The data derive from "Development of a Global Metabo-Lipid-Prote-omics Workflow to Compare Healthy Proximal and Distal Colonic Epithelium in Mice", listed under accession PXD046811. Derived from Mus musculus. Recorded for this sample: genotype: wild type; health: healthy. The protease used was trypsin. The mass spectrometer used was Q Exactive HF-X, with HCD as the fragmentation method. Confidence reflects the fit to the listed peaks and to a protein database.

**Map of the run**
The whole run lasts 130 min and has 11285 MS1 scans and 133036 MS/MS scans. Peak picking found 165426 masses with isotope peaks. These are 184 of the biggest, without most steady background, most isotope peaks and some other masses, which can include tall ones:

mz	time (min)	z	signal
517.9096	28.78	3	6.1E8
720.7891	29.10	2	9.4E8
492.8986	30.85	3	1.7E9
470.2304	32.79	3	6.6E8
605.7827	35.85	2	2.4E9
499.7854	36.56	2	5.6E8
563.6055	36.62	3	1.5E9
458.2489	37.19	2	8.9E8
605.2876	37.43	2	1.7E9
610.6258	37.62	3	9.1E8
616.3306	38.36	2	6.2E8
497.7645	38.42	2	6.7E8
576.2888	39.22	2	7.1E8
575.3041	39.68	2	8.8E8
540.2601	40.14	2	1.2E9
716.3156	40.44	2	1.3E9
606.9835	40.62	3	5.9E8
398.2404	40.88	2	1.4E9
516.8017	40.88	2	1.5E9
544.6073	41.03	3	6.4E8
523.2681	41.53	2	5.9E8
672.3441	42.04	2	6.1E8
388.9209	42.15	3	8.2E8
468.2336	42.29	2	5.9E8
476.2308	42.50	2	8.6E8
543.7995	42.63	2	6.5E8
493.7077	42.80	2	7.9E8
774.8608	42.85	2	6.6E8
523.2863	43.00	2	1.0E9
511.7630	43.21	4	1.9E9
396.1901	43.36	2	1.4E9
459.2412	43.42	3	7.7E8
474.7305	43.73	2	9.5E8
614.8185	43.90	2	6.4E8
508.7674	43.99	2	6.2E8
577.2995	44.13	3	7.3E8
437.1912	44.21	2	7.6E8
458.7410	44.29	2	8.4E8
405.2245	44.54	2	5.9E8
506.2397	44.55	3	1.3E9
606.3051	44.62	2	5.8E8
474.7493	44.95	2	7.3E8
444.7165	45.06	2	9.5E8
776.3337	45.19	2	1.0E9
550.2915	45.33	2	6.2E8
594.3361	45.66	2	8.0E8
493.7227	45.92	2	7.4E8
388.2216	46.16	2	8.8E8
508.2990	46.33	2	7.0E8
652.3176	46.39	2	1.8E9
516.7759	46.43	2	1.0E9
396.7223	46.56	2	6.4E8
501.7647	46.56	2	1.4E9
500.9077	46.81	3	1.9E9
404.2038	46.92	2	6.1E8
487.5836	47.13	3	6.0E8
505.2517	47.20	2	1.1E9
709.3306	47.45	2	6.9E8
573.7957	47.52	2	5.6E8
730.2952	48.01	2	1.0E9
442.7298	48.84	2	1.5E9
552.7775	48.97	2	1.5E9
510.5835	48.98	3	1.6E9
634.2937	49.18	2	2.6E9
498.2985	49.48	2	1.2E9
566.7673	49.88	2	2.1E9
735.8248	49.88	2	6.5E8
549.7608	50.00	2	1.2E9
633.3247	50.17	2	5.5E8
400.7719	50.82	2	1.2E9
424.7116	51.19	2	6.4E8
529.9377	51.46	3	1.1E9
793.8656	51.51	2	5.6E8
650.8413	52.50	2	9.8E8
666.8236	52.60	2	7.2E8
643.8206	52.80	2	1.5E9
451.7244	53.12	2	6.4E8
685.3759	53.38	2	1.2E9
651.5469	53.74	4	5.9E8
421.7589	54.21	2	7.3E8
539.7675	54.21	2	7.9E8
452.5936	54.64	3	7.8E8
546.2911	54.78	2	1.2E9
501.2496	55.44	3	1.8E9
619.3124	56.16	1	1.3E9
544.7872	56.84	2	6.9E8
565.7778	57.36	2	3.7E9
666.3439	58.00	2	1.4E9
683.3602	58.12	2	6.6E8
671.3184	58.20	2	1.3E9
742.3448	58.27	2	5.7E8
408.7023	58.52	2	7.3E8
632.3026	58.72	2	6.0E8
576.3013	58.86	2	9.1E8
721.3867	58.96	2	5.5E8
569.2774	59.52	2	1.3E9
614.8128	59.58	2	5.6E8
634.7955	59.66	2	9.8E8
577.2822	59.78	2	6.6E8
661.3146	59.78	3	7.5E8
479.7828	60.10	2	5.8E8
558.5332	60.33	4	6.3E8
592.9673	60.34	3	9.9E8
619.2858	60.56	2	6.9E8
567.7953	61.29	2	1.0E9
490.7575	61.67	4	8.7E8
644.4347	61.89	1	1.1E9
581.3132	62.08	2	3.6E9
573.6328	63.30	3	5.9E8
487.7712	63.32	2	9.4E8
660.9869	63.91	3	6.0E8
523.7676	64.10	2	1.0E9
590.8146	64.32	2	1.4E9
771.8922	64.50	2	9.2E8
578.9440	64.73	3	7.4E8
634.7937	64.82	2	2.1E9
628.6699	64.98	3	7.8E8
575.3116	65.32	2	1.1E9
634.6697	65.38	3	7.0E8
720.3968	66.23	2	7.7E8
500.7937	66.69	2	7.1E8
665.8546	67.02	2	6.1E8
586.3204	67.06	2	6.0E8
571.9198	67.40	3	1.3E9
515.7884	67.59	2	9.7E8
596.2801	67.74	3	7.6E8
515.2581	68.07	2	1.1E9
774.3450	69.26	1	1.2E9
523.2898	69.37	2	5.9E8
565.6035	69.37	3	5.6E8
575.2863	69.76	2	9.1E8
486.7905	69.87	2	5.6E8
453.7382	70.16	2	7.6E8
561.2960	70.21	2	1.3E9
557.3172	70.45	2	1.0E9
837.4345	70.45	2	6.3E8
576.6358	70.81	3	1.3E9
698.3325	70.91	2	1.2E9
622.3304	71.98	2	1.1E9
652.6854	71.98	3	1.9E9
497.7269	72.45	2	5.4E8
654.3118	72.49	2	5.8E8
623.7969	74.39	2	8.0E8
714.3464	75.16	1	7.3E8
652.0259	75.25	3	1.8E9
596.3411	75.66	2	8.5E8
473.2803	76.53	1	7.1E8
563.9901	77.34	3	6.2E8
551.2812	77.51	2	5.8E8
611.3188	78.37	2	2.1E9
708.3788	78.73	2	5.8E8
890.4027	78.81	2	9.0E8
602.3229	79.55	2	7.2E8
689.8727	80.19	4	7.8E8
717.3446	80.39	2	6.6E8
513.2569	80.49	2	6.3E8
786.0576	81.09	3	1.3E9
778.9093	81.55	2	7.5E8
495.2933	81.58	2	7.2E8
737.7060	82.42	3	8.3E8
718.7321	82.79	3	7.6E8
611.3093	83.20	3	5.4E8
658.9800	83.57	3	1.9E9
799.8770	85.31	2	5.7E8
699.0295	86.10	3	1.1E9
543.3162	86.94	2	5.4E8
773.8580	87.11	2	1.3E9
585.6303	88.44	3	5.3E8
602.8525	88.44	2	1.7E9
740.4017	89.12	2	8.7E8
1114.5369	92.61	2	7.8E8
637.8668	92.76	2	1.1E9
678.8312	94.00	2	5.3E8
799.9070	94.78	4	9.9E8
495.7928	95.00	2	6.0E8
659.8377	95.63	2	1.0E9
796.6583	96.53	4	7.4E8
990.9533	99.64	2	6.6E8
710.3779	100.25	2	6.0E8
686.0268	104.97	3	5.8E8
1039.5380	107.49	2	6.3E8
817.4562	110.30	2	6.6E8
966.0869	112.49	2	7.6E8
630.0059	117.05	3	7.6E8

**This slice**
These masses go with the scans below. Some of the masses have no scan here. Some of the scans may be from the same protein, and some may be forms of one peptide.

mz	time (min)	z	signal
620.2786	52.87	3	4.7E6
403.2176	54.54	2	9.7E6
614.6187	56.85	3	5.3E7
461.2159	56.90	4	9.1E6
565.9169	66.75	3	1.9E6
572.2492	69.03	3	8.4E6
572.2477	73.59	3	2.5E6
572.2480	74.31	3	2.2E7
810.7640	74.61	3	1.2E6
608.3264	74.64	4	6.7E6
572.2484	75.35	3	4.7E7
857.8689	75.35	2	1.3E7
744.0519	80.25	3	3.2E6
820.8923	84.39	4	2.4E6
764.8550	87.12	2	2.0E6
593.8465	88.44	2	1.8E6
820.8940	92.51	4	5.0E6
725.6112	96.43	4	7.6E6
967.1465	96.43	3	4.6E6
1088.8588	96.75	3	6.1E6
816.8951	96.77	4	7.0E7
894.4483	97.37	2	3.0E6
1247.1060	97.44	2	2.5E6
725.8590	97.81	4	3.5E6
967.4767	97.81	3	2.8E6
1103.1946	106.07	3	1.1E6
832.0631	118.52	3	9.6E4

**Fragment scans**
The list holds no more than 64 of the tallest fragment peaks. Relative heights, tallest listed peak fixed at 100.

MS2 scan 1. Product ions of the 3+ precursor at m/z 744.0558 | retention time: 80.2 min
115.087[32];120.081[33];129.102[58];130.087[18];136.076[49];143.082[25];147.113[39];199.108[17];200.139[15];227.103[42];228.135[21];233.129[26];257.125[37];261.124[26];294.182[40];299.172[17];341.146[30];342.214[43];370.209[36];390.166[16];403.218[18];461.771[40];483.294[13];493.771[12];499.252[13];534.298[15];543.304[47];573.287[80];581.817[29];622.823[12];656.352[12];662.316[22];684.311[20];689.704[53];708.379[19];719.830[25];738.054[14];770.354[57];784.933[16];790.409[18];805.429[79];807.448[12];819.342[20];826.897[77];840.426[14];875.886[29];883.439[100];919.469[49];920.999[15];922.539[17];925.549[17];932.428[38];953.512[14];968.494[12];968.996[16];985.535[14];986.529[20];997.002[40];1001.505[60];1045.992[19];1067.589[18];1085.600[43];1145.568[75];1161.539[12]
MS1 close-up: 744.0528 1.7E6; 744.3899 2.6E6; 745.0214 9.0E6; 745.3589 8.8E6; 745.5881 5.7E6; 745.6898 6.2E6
Top hit: YPEGSKPVKVPENPPSMVFK
Estimated probability: 0.99
Alternatives: none in contention
Labelled peaks: y10²⁺ (573.287); y7 (805.429); y10 (1145.568); y1-H2O (129.102); y19³⁺ (689.704); imm(Y) (136.076); y8 (919.469); b10²⁺ (543.304); b10 (1085.600); internal PE (227.103); y2 (294.182); y1 (147.113); internal GSKP (370.209); imm(F) (120.081); internal PEN (341.146); a2 (233.129); b2 (261.124); b6 (662.316); b9 (986.529); y6 (708.379); b10-H2O (1067.589); y7²⁺ (403.218); y1-NH3 (130.087); internal PE-CO (199.108); b18²⁺ (968.996); b3 (390.166); y14²⁺ (784.933); y17²⁺ (920.999); b10-H2O²⁺ (534.298); prec-H2O³⁺ (738.054); y18²⁺ (985.535); b8-H2O (840.426); internal PEGSK (499.252); b12²⁺ (656.352); b9²⁺ (493.771); y11²⁺ (622.823)

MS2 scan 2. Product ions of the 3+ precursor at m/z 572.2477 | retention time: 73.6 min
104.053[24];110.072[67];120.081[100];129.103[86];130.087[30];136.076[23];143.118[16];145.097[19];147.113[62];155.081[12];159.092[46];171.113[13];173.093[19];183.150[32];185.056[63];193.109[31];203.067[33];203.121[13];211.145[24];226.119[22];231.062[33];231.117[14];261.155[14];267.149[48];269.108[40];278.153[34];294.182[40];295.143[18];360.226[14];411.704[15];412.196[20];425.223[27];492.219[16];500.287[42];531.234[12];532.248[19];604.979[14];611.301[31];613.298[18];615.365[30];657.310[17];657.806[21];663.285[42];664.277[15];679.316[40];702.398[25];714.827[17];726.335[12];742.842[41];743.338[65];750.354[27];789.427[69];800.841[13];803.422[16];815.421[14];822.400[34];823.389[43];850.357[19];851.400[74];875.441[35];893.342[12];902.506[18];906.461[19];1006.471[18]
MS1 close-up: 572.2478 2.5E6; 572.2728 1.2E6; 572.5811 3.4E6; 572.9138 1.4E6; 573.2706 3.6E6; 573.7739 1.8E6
Top hit: NDGN[Deamidated]YRGDPNWFMK
Estimated probability: 0.40
Alternatives: N[Deamidated]DGNYRGDPNWFMK (0.35); NDGNYRGDPN[Deamidated]WFMK (0.10)
Labelled peaks, assuming the first: imm(F) (120.081); y1-H2O (129.103); y12²⁺ (743.338); y1 (147.113); imm(W) (159.092); y2 (278.153); y6 (822.400); y4 (611.301); y1-NH3 (130.087); y3 (425.223); imm(M) (104.053); imm(Y) (136.076); y10²⁺ isotope (657.806); y11²⁺ (714.827); y10²⁺ (657.310); internal GN[Deamidated]YR (492.219); y6²⁺ (411.704); y13²⁺ (800.841); b8 (893.342)

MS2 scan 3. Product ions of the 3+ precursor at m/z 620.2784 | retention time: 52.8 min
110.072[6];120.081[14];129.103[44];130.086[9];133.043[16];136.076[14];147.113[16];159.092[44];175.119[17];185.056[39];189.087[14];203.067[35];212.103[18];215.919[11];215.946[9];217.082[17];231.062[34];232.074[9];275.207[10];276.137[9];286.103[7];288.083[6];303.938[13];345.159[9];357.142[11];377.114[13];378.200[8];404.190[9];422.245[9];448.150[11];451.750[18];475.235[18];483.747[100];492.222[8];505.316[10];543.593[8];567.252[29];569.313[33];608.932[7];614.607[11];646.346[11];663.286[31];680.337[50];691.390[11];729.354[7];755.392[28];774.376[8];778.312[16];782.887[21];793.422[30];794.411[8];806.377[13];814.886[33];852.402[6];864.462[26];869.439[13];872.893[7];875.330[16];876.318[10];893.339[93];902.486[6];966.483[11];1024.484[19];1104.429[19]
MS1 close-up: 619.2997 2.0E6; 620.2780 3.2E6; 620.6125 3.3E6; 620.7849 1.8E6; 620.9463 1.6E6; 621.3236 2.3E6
Top hit: N[Deamidated]DGNYRGDPNWFM[Oxidation]KK
Estimated probability: 0.95
Alternatives: none in contention
Labelled peaks: y7²⁺ (483.747); b8 (893.339); y1-H2O (129.103); imm(W) (159.092); a2 (203.067); b2 (231.062); y13²⁺ (814.886); y4 (569.313); y5 (755.392); y13-CH4SO²⁺ (782.887); b10 (1104.429); internal PN (212.103); y7-CH4SO²⁺ (451.750); y7-NH3²⁺ (475.235); b8-H2O (875.330); b7 (778.312); y1 (147.113); imm(F) (120.081); imm(Y) (136.076); y6 (869.439); y13-NH3²⁺ (806.377); prec-NH3³⁺ (614.607); y7 (966.483); y5-CH4SO (691.390); b8-NH3 (876.318); y2 (275.207); y4-CH4SO (505.316); y3 (422.245); y1-NH3 (130.086); internal M[Oxidation]K (276.137); internal YRGD (492.222); y5²⁺ (378.200); y13³⁺ (543.593); y11²⁺ (729.354); y7-CH4SO (902.486); y6-NH3 (852.402); b3 (288.083)

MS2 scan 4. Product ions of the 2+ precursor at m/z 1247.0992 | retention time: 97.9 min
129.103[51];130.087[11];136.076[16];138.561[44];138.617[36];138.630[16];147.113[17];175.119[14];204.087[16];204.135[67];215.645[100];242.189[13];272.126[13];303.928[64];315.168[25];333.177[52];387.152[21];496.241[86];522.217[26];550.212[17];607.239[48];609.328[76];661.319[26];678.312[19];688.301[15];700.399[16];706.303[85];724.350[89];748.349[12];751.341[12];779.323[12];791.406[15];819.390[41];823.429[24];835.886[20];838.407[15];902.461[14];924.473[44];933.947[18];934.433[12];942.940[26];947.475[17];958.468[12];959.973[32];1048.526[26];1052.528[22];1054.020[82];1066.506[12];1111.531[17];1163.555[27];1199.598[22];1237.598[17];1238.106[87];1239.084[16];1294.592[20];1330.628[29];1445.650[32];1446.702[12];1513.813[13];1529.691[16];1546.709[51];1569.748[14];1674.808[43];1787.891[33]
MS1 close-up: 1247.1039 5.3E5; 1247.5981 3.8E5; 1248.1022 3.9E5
Top hit: AAEDYGVIKTDMFQTVDLYEGK
Estimated probability: 0.99
Alternatives: none in contention
Labelled peaks: y6 (724.350); prec-H2O²⁺ (1238.106); y4 (496.241); b7 (706.303); y18²⁺ (1054.020); y5 (609.328); y2 (204.135); y3 (333.177); y13 (1546.709); y1-H2O (129.103); b6 (607.239); y8 (924.473); y14 (1674.808); b8 (819.390); y15 (1787.891); y12 (1445.650); y11 (1330.628); b11 (1163.555); b17²⁺ (942.940); a5 (522.217); b10 (1048.526); y3-H2O (315.168); y7 (823.429); y10 (1199.598); y9 (1052.528); b4 (387.152); b12 (1294.592); b15²⁺ (835.886); a7 (678.312); b17-H2O²⁺ (933.947); y19²⁺ (1111.531); b9 (947.475); b5 (550.212); y1 (147.113); y13-NH3 (1529.691); imm(Y) (136.076); b7-H2O (688.301); b14 (1569.748); b3 (272.126); internal IK (242.189); b17-NH3²⁺ (934.433); y1-NH3 (130.087)

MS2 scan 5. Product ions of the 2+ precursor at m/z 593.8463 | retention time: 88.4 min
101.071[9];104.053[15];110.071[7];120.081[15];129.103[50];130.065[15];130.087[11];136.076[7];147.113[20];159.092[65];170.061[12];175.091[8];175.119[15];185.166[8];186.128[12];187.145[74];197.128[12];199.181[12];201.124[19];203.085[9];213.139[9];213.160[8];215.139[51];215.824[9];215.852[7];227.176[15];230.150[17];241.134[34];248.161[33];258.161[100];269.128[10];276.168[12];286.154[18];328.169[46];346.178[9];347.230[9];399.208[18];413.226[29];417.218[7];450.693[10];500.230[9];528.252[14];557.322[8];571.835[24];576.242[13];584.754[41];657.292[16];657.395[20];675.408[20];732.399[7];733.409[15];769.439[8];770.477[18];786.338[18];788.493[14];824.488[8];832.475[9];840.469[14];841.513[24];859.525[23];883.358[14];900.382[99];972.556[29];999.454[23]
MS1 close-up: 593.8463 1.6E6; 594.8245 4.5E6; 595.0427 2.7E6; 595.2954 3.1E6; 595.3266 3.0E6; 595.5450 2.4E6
Top hit: TLMALGS[Dehydrated]LAVTK
Estimated probability: 0.75
Alternatives: anything else (0.25)
Labelled peaks: a2 (187.145); b2 (215.139); y1-H2O (129.103); b3-H2O (328.169); y2 (248.161); y10 (972.556); y9 (841.513); y1 (147.113); y7 (657.395); b4-H2O (399.208); y8 (770.477); y2-H2O (230.150); imm(M) (104.053); b9 (840.469); b2-H2O (197.128); y1-NH3 (130.087); b3 (346.178); y3 (347.230); y9-NH3 (824.488); b4 (417.218)

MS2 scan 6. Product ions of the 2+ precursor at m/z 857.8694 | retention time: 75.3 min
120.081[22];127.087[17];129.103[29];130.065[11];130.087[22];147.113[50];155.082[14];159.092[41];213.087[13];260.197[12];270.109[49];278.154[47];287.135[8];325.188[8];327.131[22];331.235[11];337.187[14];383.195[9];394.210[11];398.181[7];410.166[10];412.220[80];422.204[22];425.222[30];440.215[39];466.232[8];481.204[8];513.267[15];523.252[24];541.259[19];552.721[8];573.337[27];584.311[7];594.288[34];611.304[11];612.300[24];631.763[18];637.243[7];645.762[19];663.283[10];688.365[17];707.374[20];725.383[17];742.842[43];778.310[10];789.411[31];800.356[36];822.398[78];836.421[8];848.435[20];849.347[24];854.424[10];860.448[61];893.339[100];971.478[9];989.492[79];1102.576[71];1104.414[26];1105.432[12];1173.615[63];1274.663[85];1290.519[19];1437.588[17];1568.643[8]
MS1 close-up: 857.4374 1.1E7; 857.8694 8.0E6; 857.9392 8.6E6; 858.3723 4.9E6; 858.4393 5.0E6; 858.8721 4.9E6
Against scan 3, the neutral mass is about 144.09 Da lighter. Shared peaks include scan 3's b7, b8 and y1. Shifted by that mass, divided by the ion's charge: that scan's y3 to 278.154 (y2 here), y4 to 425.222 (y3 here), y5 to 611.304 (y4 here), y7 to 822.398 (y6 here), y13²⁺ to 742.842 (y12²⁺ here).
Top hit: N[Deamidated]DGNYRGDPNWFMK
Estimated probability: 0.99
Alternatives: none in contention
Labelled peaks: b8 (893.339); y6 (822.398); y1 (147.113); internal GDP (270.109); y2 (278.154); y12²⁺ (742.842); imm(W) (159.092); y13²⁺ (800.356); y3 (425.222); y1-H2O (129.103); internal DPN (327.131); y1-NH3 (130.087); imm(F) (120.081); b11²⁺ (645.762); b11 (1290.519); b12 (1437.588); y4 (611.304); b7 (778.310); b10²⁺ (552.721); b11-NH3²⁺ (637.243); internal PNW (398.181)

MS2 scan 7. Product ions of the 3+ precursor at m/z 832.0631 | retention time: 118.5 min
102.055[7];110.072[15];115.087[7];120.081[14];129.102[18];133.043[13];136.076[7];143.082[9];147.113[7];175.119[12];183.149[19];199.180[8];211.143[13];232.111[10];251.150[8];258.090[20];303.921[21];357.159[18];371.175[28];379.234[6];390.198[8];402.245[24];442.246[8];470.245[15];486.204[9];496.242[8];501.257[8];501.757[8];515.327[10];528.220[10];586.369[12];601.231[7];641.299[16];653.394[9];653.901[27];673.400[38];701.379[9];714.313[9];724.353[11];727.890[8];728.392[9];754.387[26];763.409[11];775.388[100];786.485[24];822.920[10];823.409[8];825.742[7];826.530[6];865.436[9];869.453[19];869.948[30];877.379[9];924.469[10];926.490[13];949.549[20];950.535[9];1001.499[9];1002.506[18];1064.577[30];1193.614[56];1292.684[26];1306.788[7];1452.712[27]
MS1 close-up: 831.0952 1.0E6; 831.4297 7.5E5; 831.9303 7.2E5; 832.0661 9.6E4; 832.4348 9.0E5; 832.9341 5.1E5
Relative to scan 4, the neutral mass is about 0.98 Da heavier. Recurring here: that scan's y1, y4, y6 and y8.
Top hit: AAEDYGVIKTDMFQ[Deamidated]TVDLYEGK
Estimated probability: 0.55
Alternatives: AAEDYGVIKTDMFQTVDLYEGK at M+1 (0.20); anything else (0.25)
Labelled peaks, assuming the first: y1-H2O (129.102); imm(F) (120.081); y6 (724.353); y8 (924.469); b2 (143.082); y4 (496.242); y1 (147.113); a2 (115.087); imm(Y) (136.076); imm(E) (102.055)

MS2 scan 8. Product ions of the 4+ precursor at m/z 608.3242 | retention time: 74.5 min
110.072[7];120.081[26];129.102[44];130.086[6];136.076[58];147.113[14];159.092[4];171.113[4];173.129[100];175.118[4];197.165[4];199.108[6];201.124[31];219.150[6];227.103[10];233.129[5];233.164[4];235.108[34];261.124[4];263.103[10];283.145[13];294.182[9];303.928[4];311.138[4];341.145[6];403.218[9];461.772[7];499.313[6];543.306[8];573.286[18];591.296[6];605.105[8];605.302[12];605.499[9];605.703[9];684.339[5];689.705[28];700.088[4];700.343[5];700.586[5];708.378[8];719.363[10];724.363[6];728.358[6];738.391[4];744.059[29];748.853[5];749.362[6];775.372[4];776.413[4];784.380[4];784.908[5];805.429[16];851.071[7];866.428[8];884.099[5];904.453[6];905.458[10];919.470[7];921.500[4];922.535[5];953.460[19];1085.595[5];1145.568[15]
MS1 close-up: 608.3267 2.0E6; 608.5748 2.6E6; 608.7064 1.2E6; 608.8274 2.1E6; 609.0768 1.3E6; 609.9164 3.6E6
Compared with scan 1, this peptide measures about 200.12 Da heavier. Recurring here: scan 1's y2, y6, y7, y7²⁺, y8, y10, y10²⁺ and y19³⁺.
Top hit: SLYPEGSKPVKVPENPPSMVFK
Estimated probability: 0.90
Alternatives: none in contention
Labelled peaks: a2 (173.129); imm(Y) (136.076); y1-H2O (129.102); b2 (201.124); y20³⁺ (744.059); y19³⁺ (689.705); imm(F) (120.081); y10²⁺ (573.286); y7 (805.429); y10 (1145.568); y1 (147.113); internal PE (227.103); y2 (294.182); y7²⁺ (403.218); y6 (708.378); y8 (919.470); y1-NH3 (130.086); internal PEN (341.145); internal PE-CO (199.108); internal YP-CO (233.129); internal YP (261.124); y14-NH3²⁺ (776.413)

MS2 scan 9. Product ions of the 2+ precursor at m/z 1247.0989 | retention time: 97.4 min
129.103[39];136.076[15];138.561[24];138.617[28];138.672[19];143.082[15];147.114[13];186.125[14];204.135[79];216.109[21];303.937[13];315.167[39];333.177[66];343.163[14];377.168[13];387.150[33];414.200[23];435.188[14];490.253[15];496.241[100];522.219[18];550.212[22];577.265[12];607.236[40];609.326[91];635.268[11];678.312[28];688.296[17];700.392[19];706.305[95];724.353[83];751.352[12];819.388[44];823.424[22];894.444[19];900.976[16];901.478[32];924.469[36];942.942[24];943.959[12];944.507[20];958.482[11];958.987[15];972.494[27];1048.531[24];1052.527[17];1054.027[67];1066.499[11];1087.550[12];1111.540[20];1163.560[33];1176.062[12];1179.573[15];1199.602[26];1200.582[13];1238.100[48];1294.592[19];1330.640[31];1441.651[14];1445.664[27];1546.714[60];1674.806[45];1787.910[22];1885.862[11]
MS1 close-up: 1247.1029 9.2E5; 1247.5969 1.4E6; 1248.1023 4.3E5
The same precursor as scan 4. Recurring here: scan 4's y9, y10, y11, y12, y13, y14, y18²⁺ and y19²⁺.
Top hit: AAEDYGVIKTDMFQTVDLYEGK
Estimated probability: 0.99
Alternatives: none in contention
Labelled peaks: y4 (496.241); b7 (706.305); y5 (609.326); y6 (724.353); y2 (204.135); y18²⁺ (1054.027); y3 (333.177); y13 (1546.714); prec-H2O²⁺ (1238.100); y14 (1674.806); b8 (819.388); b6 (607.236); y1-H2O (129.103); y3-H2O (315.167); y8 (924.469); b11 (1163.560); b4 (387.150); y11 (1330.640); a7 (678.312); y12 (1445.664); y17²⁺ (972.494); y10 (1199.602); b17²⁺ (942.942); b10 (1048.531); y7 (823.424); b5 (550.212); y19²⁺ (1111.540); b12 (1294.592); y15²⁺ (894.444); a5 (522.219); y9 (1052.527); b7-H2O (688.296); imm(Y) (136.076); b2 (143.082); y2-H2O (186.125); internal DYGV (435.188); y1 (147.114); y20²⁺ (1176.062)

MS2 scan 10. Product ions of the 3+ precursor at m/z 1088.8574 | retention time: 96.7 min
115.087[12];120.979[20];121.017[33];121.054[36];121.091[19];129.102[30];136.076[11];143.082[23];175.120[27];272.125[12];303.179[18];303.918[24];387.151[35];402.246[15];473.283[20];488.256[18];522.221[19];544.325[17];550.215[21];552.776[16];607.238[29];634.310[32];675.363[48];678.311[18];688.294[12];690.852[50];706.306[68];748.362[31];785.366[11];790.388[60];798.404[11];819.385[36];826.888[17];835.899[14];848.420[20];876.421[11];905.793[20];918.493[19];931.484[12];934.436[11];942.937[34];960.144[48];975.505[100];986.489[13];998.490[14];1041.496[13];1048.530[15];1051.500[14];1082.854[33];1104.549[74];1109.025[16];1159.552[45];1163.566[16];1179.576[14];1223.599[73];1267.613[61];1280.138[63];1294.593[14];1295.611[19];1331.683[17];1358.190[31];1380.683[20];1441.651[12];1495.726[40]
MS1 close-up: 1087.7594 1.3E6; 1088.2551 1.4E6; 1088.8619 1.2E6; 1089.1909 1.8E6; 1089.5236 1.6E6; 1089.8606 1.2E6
Relative to scan 4, this peptide measures about 771.37 Da heavier. Shared peaks include scan 4's b6, b7, b8, b10, b11, b12, b15²⁺ and b17²⁺. Shifted by that mass: scan 4's y1 to 918.493 (y8 here), y2 to 975.505 (y9 here), y3 to 1104.549 (y10 here), y4 to 1267.613 (y11 here), y5 to 1380.683 (y12 here).
Top hit: AAEDYGVIKTDMFQTVDLYEGKDMAAVQR
Estimated probability: 0.99
Alternatives: none in contention
Labelled peaks: y9 (975.505); y10 (1104.549); y21²⁺ (1223.599); b7 (706.306); y22²⁺ (1280.138); y11 (1267.613); y7 (790.388); y12²⁺ (690.852); y6 (675.363); y20²⁺ (1159.552); y13 (1495.726); b8 (819.385); b4 (387.151); b17²⁺ (942.937); prec-H2O³⁺ (1082.854); y11²⁺ (634.310); y13²⁺ (748.362); y24²⁺ (1358.190); b6 (607.238); y1 (175.120); b2 (143.082); b5 (550.215); y12 (1380.683); y4 (473.283); y15²⁺ (848.420); y8 (918.493); a5 (522.221); b23²⁺ (1295.611); y9²⁺ (488.256); y2 (303.179); a7 (678.311); y5 (544.325); b15-H2O²⁺ (826.888); y10²⁺ (552.776); y19²⁺ (1109.025); b11 (1163.566); y3 (402.246); b10 (1048.530); y18²⁺ (1051.500); y26³⁺ (998.490); b12 (1294.593); b15²⁺ (835.899); y27³⁺ (1041.496); b7-H2O (688.294); b3 (272.125); a2 (115.087); b13 (1441.651); b14²⁺ (785.366); b17-NH3²⁺ (934.436); b16-H2O²⁺ (876.421); imm(Y) (136.076)

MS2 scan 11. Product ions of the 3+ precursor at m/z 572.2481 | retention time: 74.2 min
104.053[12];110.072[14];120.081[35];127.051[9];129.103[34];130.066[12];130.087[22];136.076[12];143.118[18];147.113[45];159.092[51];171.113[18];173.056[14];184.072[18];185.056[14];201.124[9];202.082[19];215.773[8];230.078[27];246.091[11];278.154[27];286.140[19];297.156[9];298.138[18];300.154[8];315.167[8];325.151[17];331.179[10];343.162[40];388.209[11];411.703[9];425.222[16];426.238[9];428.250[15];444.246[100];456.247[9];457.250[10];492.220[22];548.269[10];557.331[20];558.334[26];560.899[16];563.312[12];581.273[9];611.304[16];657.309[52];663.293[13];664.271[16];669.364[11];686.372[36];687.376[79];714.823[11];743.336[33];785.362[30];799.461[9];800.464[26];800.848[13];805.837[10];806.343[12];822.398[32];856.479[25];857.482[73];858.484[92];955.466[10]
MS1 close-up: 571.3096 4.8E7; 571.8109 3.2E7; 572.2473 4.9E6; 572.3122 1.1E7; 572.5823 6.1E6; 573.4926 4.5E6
The same neutral mass as scan 6, at another charge. A modification may sit on another residue here, which would move the fragments between the two sites. Recurring here: scan 6's y1, y2, y3, y4 and y6.
Top hit: NDGN[Deamidated]YRGDPNWFMK
Estimated probability: 0.99
Alternatives: none in contention
Labelled peaks: y10²⁺ (657.309); imm(W) (159.092); y1 (147.113); imm(F) (120.081); y1-H2O (129.103); y12²⁺ (743.336); y6 (822.398); b2 (230.078); y2 (278.154); internal GN[Deamidated]YR (492.220); y1-NH3 (130.087); a2 (202.082); y4 (611.304); y3 (425.222); y13²⁺ (800.848); imm(M) (104.053); imm(Y) (136.076); y11²⁺ (714.823); y6²⁺ (411.703)

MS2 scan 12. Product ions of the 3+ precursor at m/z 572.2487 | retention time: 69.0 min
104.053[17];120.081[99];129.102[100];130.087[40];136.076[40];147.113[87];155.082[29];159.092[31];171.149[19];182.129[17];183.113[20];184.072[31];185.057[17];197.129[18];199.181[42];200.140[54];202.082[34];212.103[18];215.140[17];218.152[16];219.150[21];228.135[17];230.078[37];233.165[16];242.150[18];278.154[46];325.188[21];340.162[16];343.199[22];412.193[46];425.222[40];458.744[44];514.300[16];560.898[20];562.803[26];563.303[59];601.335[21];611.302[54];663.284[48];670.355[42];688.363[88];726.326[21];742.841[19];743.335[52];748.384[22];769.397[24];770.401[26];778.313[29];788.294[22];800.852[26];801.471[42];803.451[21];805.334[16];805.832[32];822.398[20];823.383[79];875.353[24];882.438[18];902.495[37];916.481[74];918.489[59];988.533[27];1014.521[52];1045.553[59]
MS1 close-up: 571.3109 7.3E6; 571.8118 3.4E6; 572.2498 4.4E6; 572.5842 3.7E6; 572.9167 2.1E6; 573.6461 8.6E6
Same neutral mass as scan 6, at another charge, but 6 min earlier. A modification may sit on another residue here, which would move the fragments between the two sites. Shared peaks include scan 6's y1, y2, y3 and y4.
Top hit: NDGNYRGDPN[Deamidated]WFMK
Estimated probability: 0.90
Alternatives: none in contention
Labelled peaks: y1-H2O (129.102); imm(F) (120.081); y1 (147.113); y6 (823.383); y4 (611.302); y12²⁺ (743.335); y6²⁺ (412.193); y2 (278.154); y1-NH3 (130.087); imm(Y) (136.076); y3 (425.222); b2 (230.078); a2 (202.082); imm(W) (159.092); y13²⁺ (800.852); y5 (726.326); imm(M) (104.053)

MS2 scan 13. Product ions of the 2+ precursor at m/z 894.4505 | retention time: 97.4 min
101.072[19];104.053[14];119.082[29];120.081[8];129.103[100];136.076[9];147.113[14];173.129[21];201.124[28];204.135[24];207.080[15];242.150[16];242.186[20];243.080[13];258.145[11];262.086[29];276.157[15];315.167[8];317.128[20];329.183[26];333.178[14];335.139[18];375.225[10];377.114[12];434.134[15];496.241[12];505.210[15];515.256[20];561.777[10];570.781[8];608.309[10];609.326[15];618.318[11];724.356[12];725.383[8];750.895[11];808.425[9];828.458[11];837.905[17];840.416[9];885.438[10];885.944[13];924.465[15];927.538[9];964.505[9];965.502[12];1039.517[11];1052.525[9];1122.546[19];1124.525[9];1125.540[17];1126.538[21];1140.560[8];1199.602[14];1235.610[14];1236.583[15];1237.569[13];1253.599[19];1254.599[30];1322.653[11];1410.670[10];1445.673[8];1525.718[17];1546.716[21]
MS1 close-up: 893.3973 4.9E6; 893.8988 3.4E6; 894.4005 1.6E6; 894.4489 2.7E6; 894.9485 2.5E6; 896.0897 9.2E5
Against scan 9, this peptide measures about 705.30 Da lighter. Shared peaks include that scan's y4, y5, y6, y8, y9, y10, y12 and y13.
Top hit: IKTDMFQTVDLYEGK
Estimated probability: 0.99
Alternatives: none in contention
Labelled peaks: y1-H2O (129.103); internal QTV (329.183); y2 (204.135); y13 (1546.716); b2 (242.186); imm(Q) (101.072); y14²⁺ (837.905); y5 (609.326); y8 (924.465); imm(M) (104.053); y1 (147.113); y3 (333.178); y10 (1199.602); prec-NH3²⁺ (885.944); y4 (496.241); y6 (724.356); prec-H2O²⁺ (885.438); y9 (1052.525); imm(Y) (136.076); imm(F) (120.081); y3-H2O (315.167); y12 (1445.673)

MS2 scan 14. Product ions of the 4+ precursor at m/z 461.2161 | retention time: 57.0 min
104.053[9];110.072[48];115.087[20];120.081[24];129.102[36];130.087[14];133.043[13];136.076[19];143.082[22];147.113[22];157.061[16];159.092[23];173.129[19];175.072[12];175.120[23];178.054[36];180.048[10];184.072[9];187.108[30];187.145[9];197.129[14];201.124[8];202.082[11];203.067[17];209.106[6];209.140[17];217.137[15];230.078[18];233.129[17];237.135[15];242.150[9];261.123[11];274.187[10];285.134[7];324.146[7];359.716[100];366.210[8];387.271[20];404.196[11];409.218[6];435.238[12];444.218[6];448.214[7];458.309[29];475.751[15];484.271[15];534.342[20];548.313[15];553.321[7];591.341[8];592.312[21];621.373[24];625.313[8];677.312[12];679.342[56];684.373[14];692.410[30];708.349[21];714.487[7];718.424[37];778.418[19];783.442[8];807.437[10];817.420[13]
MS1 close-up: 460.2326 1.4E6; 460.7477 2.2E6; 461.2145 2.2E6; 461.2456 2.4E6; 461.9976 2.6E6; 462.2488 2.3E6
Relative to scan 12, the neutral mass is about 127.11 Da heavier. Shared peaks include that scan's b2 and y1. Moved by the same mass, divided by the ion's charge: scan 12's y6²⁺ to 475.751 (y7²⁺ here).
Top hit: NDGNYRGDPNWFMKK
Estimated probability: 0.90
Alternatives: none in contention
Labelled peaks: y1-H2O (129.102); imm(F) (120.081); imm(W) (159.092); y1 (147.113); imm(Y) (136.076); b2 (230.078); y7²⁺ (475.751); y1-NH3 (130.087); a2 (202.082); imm(M) (104.053); y4 (553.321)

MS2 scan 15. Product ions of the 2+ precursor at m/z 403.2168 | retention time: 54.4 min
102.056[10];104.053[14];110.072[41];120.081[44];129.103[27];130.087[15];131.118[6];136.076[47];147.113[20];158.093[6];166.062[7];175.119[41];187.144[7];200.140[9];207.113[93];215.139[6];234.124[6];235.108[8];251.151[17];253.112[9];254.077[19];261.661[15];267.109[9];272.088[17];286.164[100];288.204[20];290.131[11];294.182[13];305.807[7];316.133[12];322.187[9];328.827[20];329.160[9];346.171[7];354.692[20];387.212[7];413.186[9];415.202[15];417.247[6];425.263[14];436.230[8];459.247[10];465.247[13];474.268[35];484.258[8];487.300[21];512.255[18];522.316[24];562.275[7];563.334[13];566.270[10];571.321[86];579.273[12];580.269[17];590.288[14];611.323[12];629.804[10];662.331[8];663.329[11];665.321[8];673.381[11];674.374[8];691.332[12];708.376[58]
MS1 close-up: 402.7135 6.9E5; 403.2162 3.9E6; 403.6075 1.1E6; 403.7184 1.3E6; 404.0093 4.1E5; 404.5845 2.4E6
Relative to scan 1, the neutral mass is about 1424.73 Da lighter. The peaks in common include that scan's y1, y2 and y6.
Top hit: PPSMVFK
Estimated probability: 0.90
Alternatives: none in contention
Labelled peaks: y6 (708.376); imm(F) (120.081); y1-H2O (129.103); y1 (147.113); y6²⁺ (354.692); b5 (512.255); y1-NH3 (130.087); imm(M) (104.053); y2 (294.182); y5 (611.323); b4 (413.186); a5 (484.258)

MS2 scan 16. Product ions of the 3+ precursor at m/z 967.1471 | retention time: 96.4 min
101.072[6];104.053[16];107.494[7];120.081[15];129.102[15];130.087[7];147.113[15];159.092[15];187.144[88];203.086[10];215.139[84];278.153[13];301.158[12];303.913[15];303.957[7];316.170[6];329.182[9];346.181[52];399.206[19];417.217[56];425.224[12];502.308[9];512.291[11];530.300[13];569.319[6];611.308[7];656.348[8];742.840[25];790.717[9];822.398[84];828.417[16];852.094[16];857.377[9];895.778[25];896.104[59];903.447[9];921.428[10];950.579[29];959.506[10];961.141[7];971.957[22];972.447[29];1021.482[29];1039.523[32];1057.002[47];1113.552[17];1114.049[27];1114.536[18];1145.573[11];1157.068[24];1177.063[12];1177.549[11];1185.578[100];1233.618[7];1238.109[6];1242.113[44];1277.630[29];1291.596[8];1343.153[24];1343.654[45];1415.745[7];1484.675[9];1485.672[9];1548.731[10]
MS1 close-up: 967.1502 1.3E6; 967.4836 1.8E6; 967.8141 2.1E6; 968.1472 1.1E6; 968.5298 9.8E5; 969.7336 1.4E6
Relative to scan 12, this peptide measures about 1184.70 Da heavier. The peaks in common include scan 12's y1, y2, y3 and y4.
Top hit: TLMALGSLAVTKNDGNYRGDPNWFMK
Estimated probability: 0.99
Alternatives: none in contention
Labelled peaks: y21²⁺ (1185.578); a2 (187.144); y6 (822.398); b2 (215.139); b4 (417.217); b3 (346.181); y18²⁺ (1057.002); y24²⁺ isotope (1343.654); y22²⁺ (1242.113); b20²⁺ (1039.523); y17²⁺ (1021.482); y23²⁺ (1277.630); y19²⁺ isotope (1114.049); y12²⁺ (742.840); y24²⁺ (1343.153); y20²⁺ (1157.068); y16²⁺ (971.957); b4-H2O (399.206); y19²⁺ (1113.552); y23³⁺ (852.094); imm(M) (104.053); imm(W) (159.092); y1-H2O (129.102); y1 (147.113); imm(F) (120.081); y2 (278.153); b5 (530.300); y21-NH3²⁺ (1177.063); y3 (425.224); b5-H2O (512.291); internal MA (203.086); y15²⁺ (921.428); y14²⁺ (857.377); y12 isotope (1485.672); y12 (1484.675); internal ALGS (329.182); a5 (502.308); b7-H2O (656.348); b14 (1415.745); y1-NH3 (130.087); prec-H2O³⁺ (961.141); y4 (611.308); b6-H2O (569.319); internal LMA (316.170); b23²⁺ (1238.109)

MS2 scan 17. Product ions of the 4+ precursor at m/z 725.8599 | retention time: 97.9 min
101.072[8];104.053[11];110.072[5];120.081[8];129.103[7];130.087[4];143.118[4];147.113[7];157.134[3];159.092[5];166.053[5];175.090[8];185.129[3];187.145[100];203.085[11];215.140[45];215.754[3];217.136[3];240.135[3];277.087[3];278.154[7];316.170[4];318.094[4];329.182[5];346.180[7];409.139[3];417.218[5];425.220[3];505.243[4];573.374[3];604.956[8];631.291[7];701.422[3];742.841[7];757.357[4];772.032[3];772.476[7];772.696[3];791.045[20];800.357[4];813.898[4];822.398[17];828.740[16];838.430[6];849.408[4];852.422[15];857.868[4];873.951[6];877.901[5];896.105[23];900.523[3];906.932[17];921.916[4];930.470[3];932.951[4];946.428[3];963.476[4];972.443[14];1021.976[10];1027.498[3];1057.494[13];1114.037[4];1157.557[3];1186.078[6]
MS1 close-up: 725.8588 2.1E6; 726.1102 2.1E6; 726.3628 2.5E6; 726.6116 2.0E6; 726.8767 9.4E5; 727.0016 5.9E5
Compared with scan 16, this peptide measures about 0.99 Da heavier. Recurring here: that scan's b2, b3, b4, y1, y2, y3, y6 and y12²⁺. Shifted by that mass, divided by the ion's charge: scan 16's y14²⁺ to 857.868, y15²⁺ to 921.916, y16²⁺ to 972.443, y17²⁺ to 1021.976, y18²⁺ to 1057.494.
Top hit: TLMALGSLAVTKN[Deamidated]DGNYRGDPNWFMK
Estimated probability: 0.98
Alternatives: none in contention
Labelled peaks: a2 (187.145); b2 (215.140); y24³⁺ (896.105); y21³⁺ (791.045); y6 (822.398); y22³⁺ (828.740); y23³⁺ (852.422); y16²⁺ (972.443); y18²⁺ (1057.494); internal MA (203.085); imm(M) (104.053); y17²⁺ (1021.976); imm(F) (120.081); internal MA-CO (175.090); y1 (147.113); y12²⁺ (742.841); y1-H2O (129.103); y2 (278.154); b3 (346.180); internal ALGS (329.182); b4 (417.218); imm(W) (159.092); y15²⁺ (921.916); y14²⁺ (857.868); y19²⁺ (1114.037); y1-NH3 (130.087); internal LMA (316.170); y13²⁺ (800.357); internal AL-CO (157.134); internal AL (185.129); y3 (425.220); y20²⁺ (1157.557); y20³⁺ (772.032)

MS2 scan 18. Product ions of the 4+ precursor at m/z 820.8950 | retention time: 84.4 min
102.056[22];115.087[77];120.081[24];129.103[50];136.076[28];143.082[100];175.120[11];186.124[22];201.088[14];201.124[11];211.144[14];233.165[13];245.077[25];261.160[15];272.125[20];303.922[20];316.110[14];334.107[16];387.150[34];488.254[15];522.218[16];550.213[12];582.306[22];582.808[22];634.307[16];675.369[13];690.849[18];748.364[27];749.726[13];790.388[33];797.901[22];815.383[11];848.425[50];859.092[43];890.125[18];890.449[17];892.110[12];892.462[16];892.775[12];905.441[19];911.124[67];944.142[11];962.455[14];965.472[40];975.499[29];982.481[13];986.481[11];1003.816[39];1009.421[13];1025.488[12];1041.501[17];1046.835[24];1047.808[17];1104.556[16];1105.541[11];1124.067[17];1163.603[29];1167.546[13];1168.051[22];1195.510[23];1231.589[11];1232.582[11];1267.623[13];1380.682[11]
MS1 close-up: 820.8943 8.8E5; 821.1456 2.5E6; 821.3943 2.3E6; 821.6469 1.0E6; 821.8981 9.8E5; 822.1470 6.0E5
Relative to scan 10, the neutral mass is about 16.00 Da heavier. The peaks in common include that scan's y9²⁺, y10, y11, y11²⁺, y12, y12²⁺, y13²⁺ and y15²⁺. Moved by the same mass, divided by the ion's charge: that scan's y20²⁺ to 1167.546, y21²⁺ to 1231.589, y26³⁺ to 1003.816, y27³⁺ to 1046.835.
Top hit: AAEDYGVIKTDM[Oxidation]FQTVDLYEGKDMAAVQR
Estimated probability: 0.99
Alternatives: none in contention
Labelled peaks: b2 (143.082); a2 (115.087); y24³⁺ (911.124); y15²⁺ (848.425); y22³⁺ (859.092); y25³⁺ (965.472); y26³⁺ (1003.816); b4 (387.150); y7 (790.388); y9 (975.499); imm(Y) (136.076); y13²⁺ (748.364); internal ED (245.077); y27³⁺ (1046.835); imm(F) (120.081); y14²⁺ (797.901); imm(E) (102.056); internal GK (186.124); y20²⁺ isotope (1168.051); b3 (272.125); y12²⁺ (690.849); y10 (1104.556); a5 (522.218); y11²⁺ (634.307); y9²⁺ (488.254); internal AE (201.088); y20²⁺ (1167.546); y6 (675.369); y11 (1267.623); b5 (550.213); y23³⁺ (892.110); internal TV (201.124); y12 (1380.682); y1 (175.120); y21²⁺ (1231.589)

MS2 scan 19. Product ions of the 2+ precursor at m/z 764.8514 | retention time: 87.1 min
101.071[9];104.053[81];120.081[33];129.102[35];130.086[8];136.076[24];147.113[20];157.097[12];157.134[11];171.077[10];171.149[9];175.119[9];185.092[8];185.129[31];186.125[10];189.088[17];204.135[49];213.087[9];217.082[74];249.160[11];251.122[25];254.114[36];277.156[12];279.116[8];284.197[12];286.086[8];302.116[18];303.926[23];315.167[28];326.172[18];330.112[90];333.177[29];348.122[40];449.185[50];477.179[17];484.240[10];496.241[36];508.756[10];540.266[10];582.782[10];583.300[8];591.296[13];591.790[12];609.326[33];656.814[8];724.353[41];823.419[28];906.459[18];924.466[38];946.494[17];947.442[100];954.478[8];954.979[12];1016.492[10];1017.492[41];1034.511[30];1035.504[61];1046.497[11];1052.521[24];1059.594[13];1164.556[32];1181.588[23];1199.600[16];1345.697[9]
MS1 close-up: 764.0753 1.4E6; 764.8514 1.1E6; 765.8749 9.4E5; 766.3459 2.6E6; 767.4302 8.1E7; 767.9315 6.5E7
Against scan 13, the neutral mass is about 259.20 Da lighter. Recurring here: that scan's y1, y2, y3, y4, y5 and y6.
Top hit: TDMFQT[Dehydrated]VDLYEGK
Estimated probability: 0.65
Alternatives: anything else (0.35)
Labelled peaks: b3-H2O (330.112); imm(M) (104.053); b2 (217.082); y2 (204.135); y6 (724.353); y9-NH3 (1017.492); b3 (348.122); y4 (496.241); y1-H2O (129.102); y5 (609.326); imm(F) (120.081); y10-NH3 (1164.556); y9 (1034.511); y3 (333.177); y3-H2O (315.167); y7 (823.419); internal MF-CO (251.122); imm(Y) (136.076); y10 (1181.588); y1 (147.113); y8 (906.459); a2 (189.088); b4-H2O (477.179); y10²⁺ (591.296); internal LY (277.156); internal LY-CO (249.160); y9-H2O²⁺ (508.756); y2-H2O (186.125); y10-NH3²⁺ (582.782); imm(Q) (101.071); y1-NH3 (130.086); internal MF (279.116); y11²⁺ (656.814)

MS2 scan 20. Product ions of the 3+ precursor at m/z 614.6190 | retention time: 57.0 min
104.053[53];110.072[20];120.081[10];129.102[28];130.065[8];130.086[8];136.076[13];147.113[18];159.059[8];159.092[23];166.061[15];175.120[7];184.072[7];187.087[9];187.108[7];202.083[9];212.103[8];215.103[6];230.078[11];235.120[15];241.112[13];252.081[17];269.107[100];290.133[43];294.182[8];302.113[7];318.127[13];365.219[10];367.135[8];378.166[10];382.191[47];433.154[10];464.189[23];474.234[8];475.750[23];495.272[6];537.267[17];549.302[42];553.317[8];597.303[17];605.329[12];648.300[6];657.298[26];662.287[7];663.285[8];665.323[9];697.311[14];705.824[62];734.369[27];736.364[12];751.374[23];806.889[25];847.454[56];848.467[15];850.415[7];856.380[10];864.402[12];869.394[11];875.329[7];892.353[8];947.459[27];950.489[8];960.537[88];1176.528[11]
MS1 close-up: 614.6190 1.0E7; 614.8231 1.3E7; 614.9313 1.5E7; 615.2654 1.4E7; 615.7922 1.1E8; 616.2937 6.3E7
The same neutral mass as scan 14, in a different charge state and at about the same time. Recurring here: that scan's b2, y1, y4 and y7²⁺.
Top hit: NDGNYRGDPNWFMKK
Estimated probability: 0.90
Alternatives: none in contention
Labelled peaks: imm(M) (104.053); y1-H2O (129.102); y13²⁺ (806.889); y7²⁺ (475.750); imm(W) (159.092); y1 (147.113); imm(Y) (136.076); y14²⁺ (864.402); b2 (230.078); imm(F) (120.081); a2 (202.083); y1-NH3 (130.086); b8 (892.353); y7 (950.489); y4 (553.317); b8-NH3 (875.329)
Further peaks fit a co-eluting peptide: MWDPHNDPNAQGDAFK (3+, m/z 614.93): y2 (294.182); b2 (318.127); y3 (365.219); b3 (433.154); y5 (537.267); y6 (665.323); y7 (736.364); y9 (947.459); y11 (1176.528)

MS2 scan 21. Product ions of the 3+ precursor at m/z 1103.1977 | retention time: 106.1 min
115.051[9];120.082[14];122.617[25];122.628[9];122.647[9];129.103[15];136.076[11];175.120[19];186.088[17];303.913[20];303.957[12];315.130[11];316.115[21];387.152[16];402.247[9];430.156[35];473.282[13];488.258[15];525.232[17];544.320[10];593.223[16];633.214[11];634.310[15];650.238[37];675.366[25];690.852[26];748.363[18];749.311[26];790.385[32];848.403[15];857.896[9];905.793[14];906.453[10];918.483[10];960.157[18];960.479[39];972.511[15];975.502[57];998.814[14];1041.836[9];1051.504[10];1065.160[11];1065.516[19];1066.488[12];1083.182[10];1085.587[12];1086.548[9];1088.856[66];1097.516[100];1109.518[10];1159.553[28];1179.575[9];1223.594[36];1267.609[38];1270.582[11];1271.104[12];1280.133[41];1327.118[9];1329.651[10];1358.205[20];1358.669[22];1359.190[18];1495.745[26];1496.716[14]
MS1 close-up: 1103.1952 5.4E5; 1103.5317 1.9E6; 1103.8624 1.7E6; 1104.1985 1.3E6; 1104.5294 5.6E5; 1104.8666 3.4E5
Relative to scan 10, the neutral mass is about 43.02 Da heavier. The peaks in common include that scan's y12²⁺, y13, y13²⁺, y18²⁺, y20²⁺, y21²⁺, y22²⁺ and y24²⁺. Shifted by that mass: scan 10's b5 to 593.223, b7 to 749.311.
Top hit: [Carbamyl]-AAEDYGVIKTDMFQTVDLYEGKDMAAVQR
Estimated probability: 0.90
Alternatives: none in contention
Labelled peaks: prec-NH3³⁺ (1097.516); y9 (975.502); y22²⁺ (1280.133); y11 (1267.609); b6 (650.238); y21²⁺ (1223.594); b4 (430.156); y7 (790.385); y20²⁺ (1159.553); y12²⁺ (690.852); y13 (1495.745); b7 (749.311); y6 (675.366); internal AED (316.115); y24²⁺ (1358.205); y1 (175.120); y13²⁺ (748.363); b2 (186.088); b5 (593.223); y9²⁺ (488.258); b15-H2O²⁺ (848.403); y11²⁺ (634.310); imm(F) (120.082); y4 (473.282); y22-H2O²⁺ (1271.104); b3 (315.130); imm(Y) (136.076); y5 (544.320); y18²⁺ (1051.504); y8 (918.483); y23²⁺ (1329.651); y3 (402.247); b1 (115.051); y10-H2O (1086.548)

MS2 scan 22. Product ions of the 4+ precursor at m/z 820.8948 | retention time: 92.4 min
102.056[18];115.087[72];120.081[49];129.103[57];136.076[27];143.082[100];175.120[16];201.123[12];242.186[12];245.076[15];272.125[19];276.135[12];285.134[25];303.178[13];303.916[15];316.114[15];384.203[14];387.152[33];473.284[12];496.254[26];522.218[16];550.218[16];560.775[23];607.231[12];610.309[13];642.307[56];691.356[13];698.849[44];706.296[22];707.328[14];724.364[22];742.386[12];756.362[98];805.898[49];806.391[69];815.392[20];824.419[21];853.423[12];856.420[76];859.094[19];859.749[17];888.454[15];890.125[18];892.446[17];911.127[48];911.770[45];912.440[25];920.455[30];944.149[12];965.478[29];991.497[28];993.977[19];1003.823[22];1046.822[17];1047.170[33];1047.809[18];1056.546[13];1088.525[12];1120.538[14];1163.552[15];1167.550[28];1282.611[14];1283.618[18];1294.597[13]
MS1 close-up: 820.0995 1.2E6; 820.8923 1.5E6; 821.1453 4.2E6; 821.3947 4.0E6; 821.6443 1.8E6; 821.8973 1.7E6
The same precursor as scan 18, but 8 min later. A modification may sit on another residue here, which would move the fragments between the two sites. Shared peaks include scan 18's b5, y1, y20²⁺, y22³⁺, y24³⁺, y25³⁺, y26³⁺ and y27³⁺.
Top hit: AAEDYGVIKTDMFQTVDLYEGKDM[Oxidation]AAVQR
Estimated probability: 0.99
Alternatives: none in contention
Labelled peaks: b2 (143.082); y13²⁺ (756.362); y15²⁺ (856.420); a2 (115.087); y7 (806.391); y11²⁺ (642.307); y14²⁺ (805.898); imm(F) (120.081); y24³⁺ (911.127); y12²⁺ (698.849); b4 (387.152); y16²⁺ (920.455); y25³⁺ (965.478); y20²⁺ (1167.550); y9 (991.497); imm(Y) (136.076); y9²⁺ (496.254); y10²⁺ (560.775); b7 (706.296); y13-CH4SO²⁺ (724.364); y26³⁺ (1003.823); y15-CH4SO²⁺ (824.419); b3 (272.125); y22³⁺ (859.094); y17²⁺ (993.977); y11 (1283.618); imm(E) (102.056); y27³⁺ (1046.822); a5 (522.218); b5 (550.218); y1 (175.120); internal AED (316.114); internal ED (245.076); y16-CH4SO²⁺ (888.454); b11 (1163.552); y10 (1120.538); y2 (303.178); b12 (1294.597); y6 (691.356); y11-CH4SO²⁺ (610.309); y10-CH4SO (1056.546); y7-CH4SO (742.386); internal FQ (276.135); y4 (473.284); internal TV (201.123); internal IK (242.186); b6 (607.231)

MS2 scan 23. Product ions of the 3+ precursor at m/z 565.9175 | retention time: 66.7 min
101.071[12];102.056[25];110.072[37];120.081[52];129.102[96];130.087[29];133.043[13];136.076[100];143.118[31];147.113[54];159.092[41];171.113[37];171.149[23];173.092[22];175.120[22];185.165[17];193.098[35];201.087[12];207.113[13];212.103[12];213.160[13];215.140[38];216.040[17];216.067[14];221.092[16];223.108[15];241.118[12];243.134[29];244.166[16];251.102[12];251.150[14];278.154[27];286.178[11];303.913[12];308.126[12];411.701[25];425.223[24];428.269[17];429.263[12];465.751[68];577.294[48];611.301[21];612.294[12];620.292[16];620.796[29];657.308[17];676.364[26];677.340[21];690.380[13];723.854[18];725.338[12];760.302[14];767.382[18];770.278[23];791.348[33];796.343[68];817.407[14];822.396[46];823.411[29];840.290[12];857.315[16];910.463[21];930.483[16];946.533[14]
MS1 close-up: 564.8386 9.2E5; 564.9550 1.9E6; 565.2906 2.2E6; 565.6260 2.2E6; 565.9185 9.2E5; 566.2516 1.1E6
Compared with scan 11, the neutral mass is about 18.99 Da lighter. The peaks in common include scan 11's y1, y2, y3, y4, y6, y6²⁺ and y10²⁺. Shifted by that mass, divided by the ion's charge: scan 11's y13²⁺ to 791.348.
Top hit: ND[Dehydrated]GNYRGDPNWFMK
Estimated probability: 0.75
Alternatives: NDGNYRGD[Dehydrated]PNWFMK (0.10); anything else (0.15)
Labelled peaks, assuming the first: imm(Y) (136.076); y1-H2O (129.102); y1 (147.113); imm(F) (120.081); y6 (822.396); imm(W) (159.092); y13²⁺ (791.348); y1-NH3 (130.087); y2 (278.154); y6²⁺ (411.701); y3 (425.223); y4 (611.301); y10²⁺ (657.308); b8-NH3 (857.315); y5 (725.338)

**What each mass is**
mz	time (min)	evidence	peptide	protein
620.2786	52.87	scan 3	N[Deamidated]DGNYRGDPNWFM[Oxidation]KK	Tagln
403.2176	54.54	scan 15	PPSMVFK	Tagln
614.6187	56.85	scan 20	NDGNYRGDPNWFMKK	Tagln
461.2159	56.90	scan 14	NDGNYRGDPNWFMKK	Tagln
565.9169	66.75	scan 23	ND[Dehydrated]GNYRGDPNWFMK (site uncertain)	Tagln
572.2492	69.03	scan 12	NDGNYRGDPN[Deamidated]WFMK	Tagln
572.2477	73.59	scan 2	NDGN[Deamidated]YRGDPNWFMK (site uncertain)	Tagln
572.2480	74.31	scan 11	NDGN[Deamidated]YRGDPNWFMK	Tagln
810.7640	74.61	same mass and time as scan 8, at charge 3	SLYPEGSKPVKVPENPPSMVFK	Tagln
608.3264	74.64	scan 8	SLYPEGSKPVKVPENPPSMVFK	Tagln
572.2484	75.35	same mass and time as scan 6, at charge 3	N[Deamidated]DGNYRGDPNWFMK	Tagln
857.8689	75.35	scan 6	N[Deamidated]DGNYRGDPNWFMK	Tagln
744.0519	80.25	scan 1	YPEGSKPVKVPENPPSMVFK	Tagln
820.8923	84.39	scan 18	AAEDYGVIKTDM[Oxidation]FQTVDLYEGKDMAAVQR	Tagln
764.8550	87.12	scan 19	TDMFQT[Dehydrated]VDLYEGK (uncertain)	Tagln, if the peptide is right
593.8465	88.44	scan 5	TLMALGS[Dehydrated]LAVTK (uncertain)	Tagln, if the peptide is right
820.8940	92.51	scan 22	AAEDYGVIKTDMFQTVDLYEGKDM[Oxidation]AAVQR	Tagln
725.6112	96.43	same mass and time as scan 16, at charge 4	TLMALGSLAVTKNDGNYRGDPNWFMK	Tagln
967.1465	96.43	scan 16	TLMALGSLAVTKNDGNYRGDPNWFMK	Tagln
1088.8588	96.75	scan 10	AAEDYGVIKTDMFQTVDLYEGKDMAAVQR	Tagln
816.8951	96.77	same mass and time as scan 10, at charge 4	AAEDYGVIKTDMFQTVDLYEGKDMAAVQR	Tagln
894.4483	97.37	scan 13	IKTDMFQTVDLYEGK	Tagln
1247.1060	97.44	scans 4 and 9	AAEDYGVIKTDMFQTVDLYEGK	Tagln
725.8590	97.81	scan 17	TLMALGSLAVTKN[Deamidated]DGNYRGDPNWFMK	Tagln
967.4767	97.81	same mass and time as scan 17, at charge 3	TLMALGSLAVTKN[Deamidated]DGNYRGDPNWFMK	Tagln
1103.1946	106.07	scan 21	[Carbamyl]-AAEDYGVIKTDMFQTVDLYEGKDMAAVQR	Tagln
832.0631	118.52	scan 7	AAEDYGVIKTDMFQ[Deamidated]TVDLYEGK (uncertain)	Tagln, if the peptide is right

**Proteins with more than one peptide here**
- Scans 1, 2, 3, 4, 6, 8, 9, 10, 11, 12, 13, 14, 15, 16, 17, 18, 20, 21, 22 and 23: 9 peptides of Transgelin (Tagln, P37804). These scans cover residues 68-89 and 100-155 of its 201 residues. Scans 5, 7 and 19 may belong here too.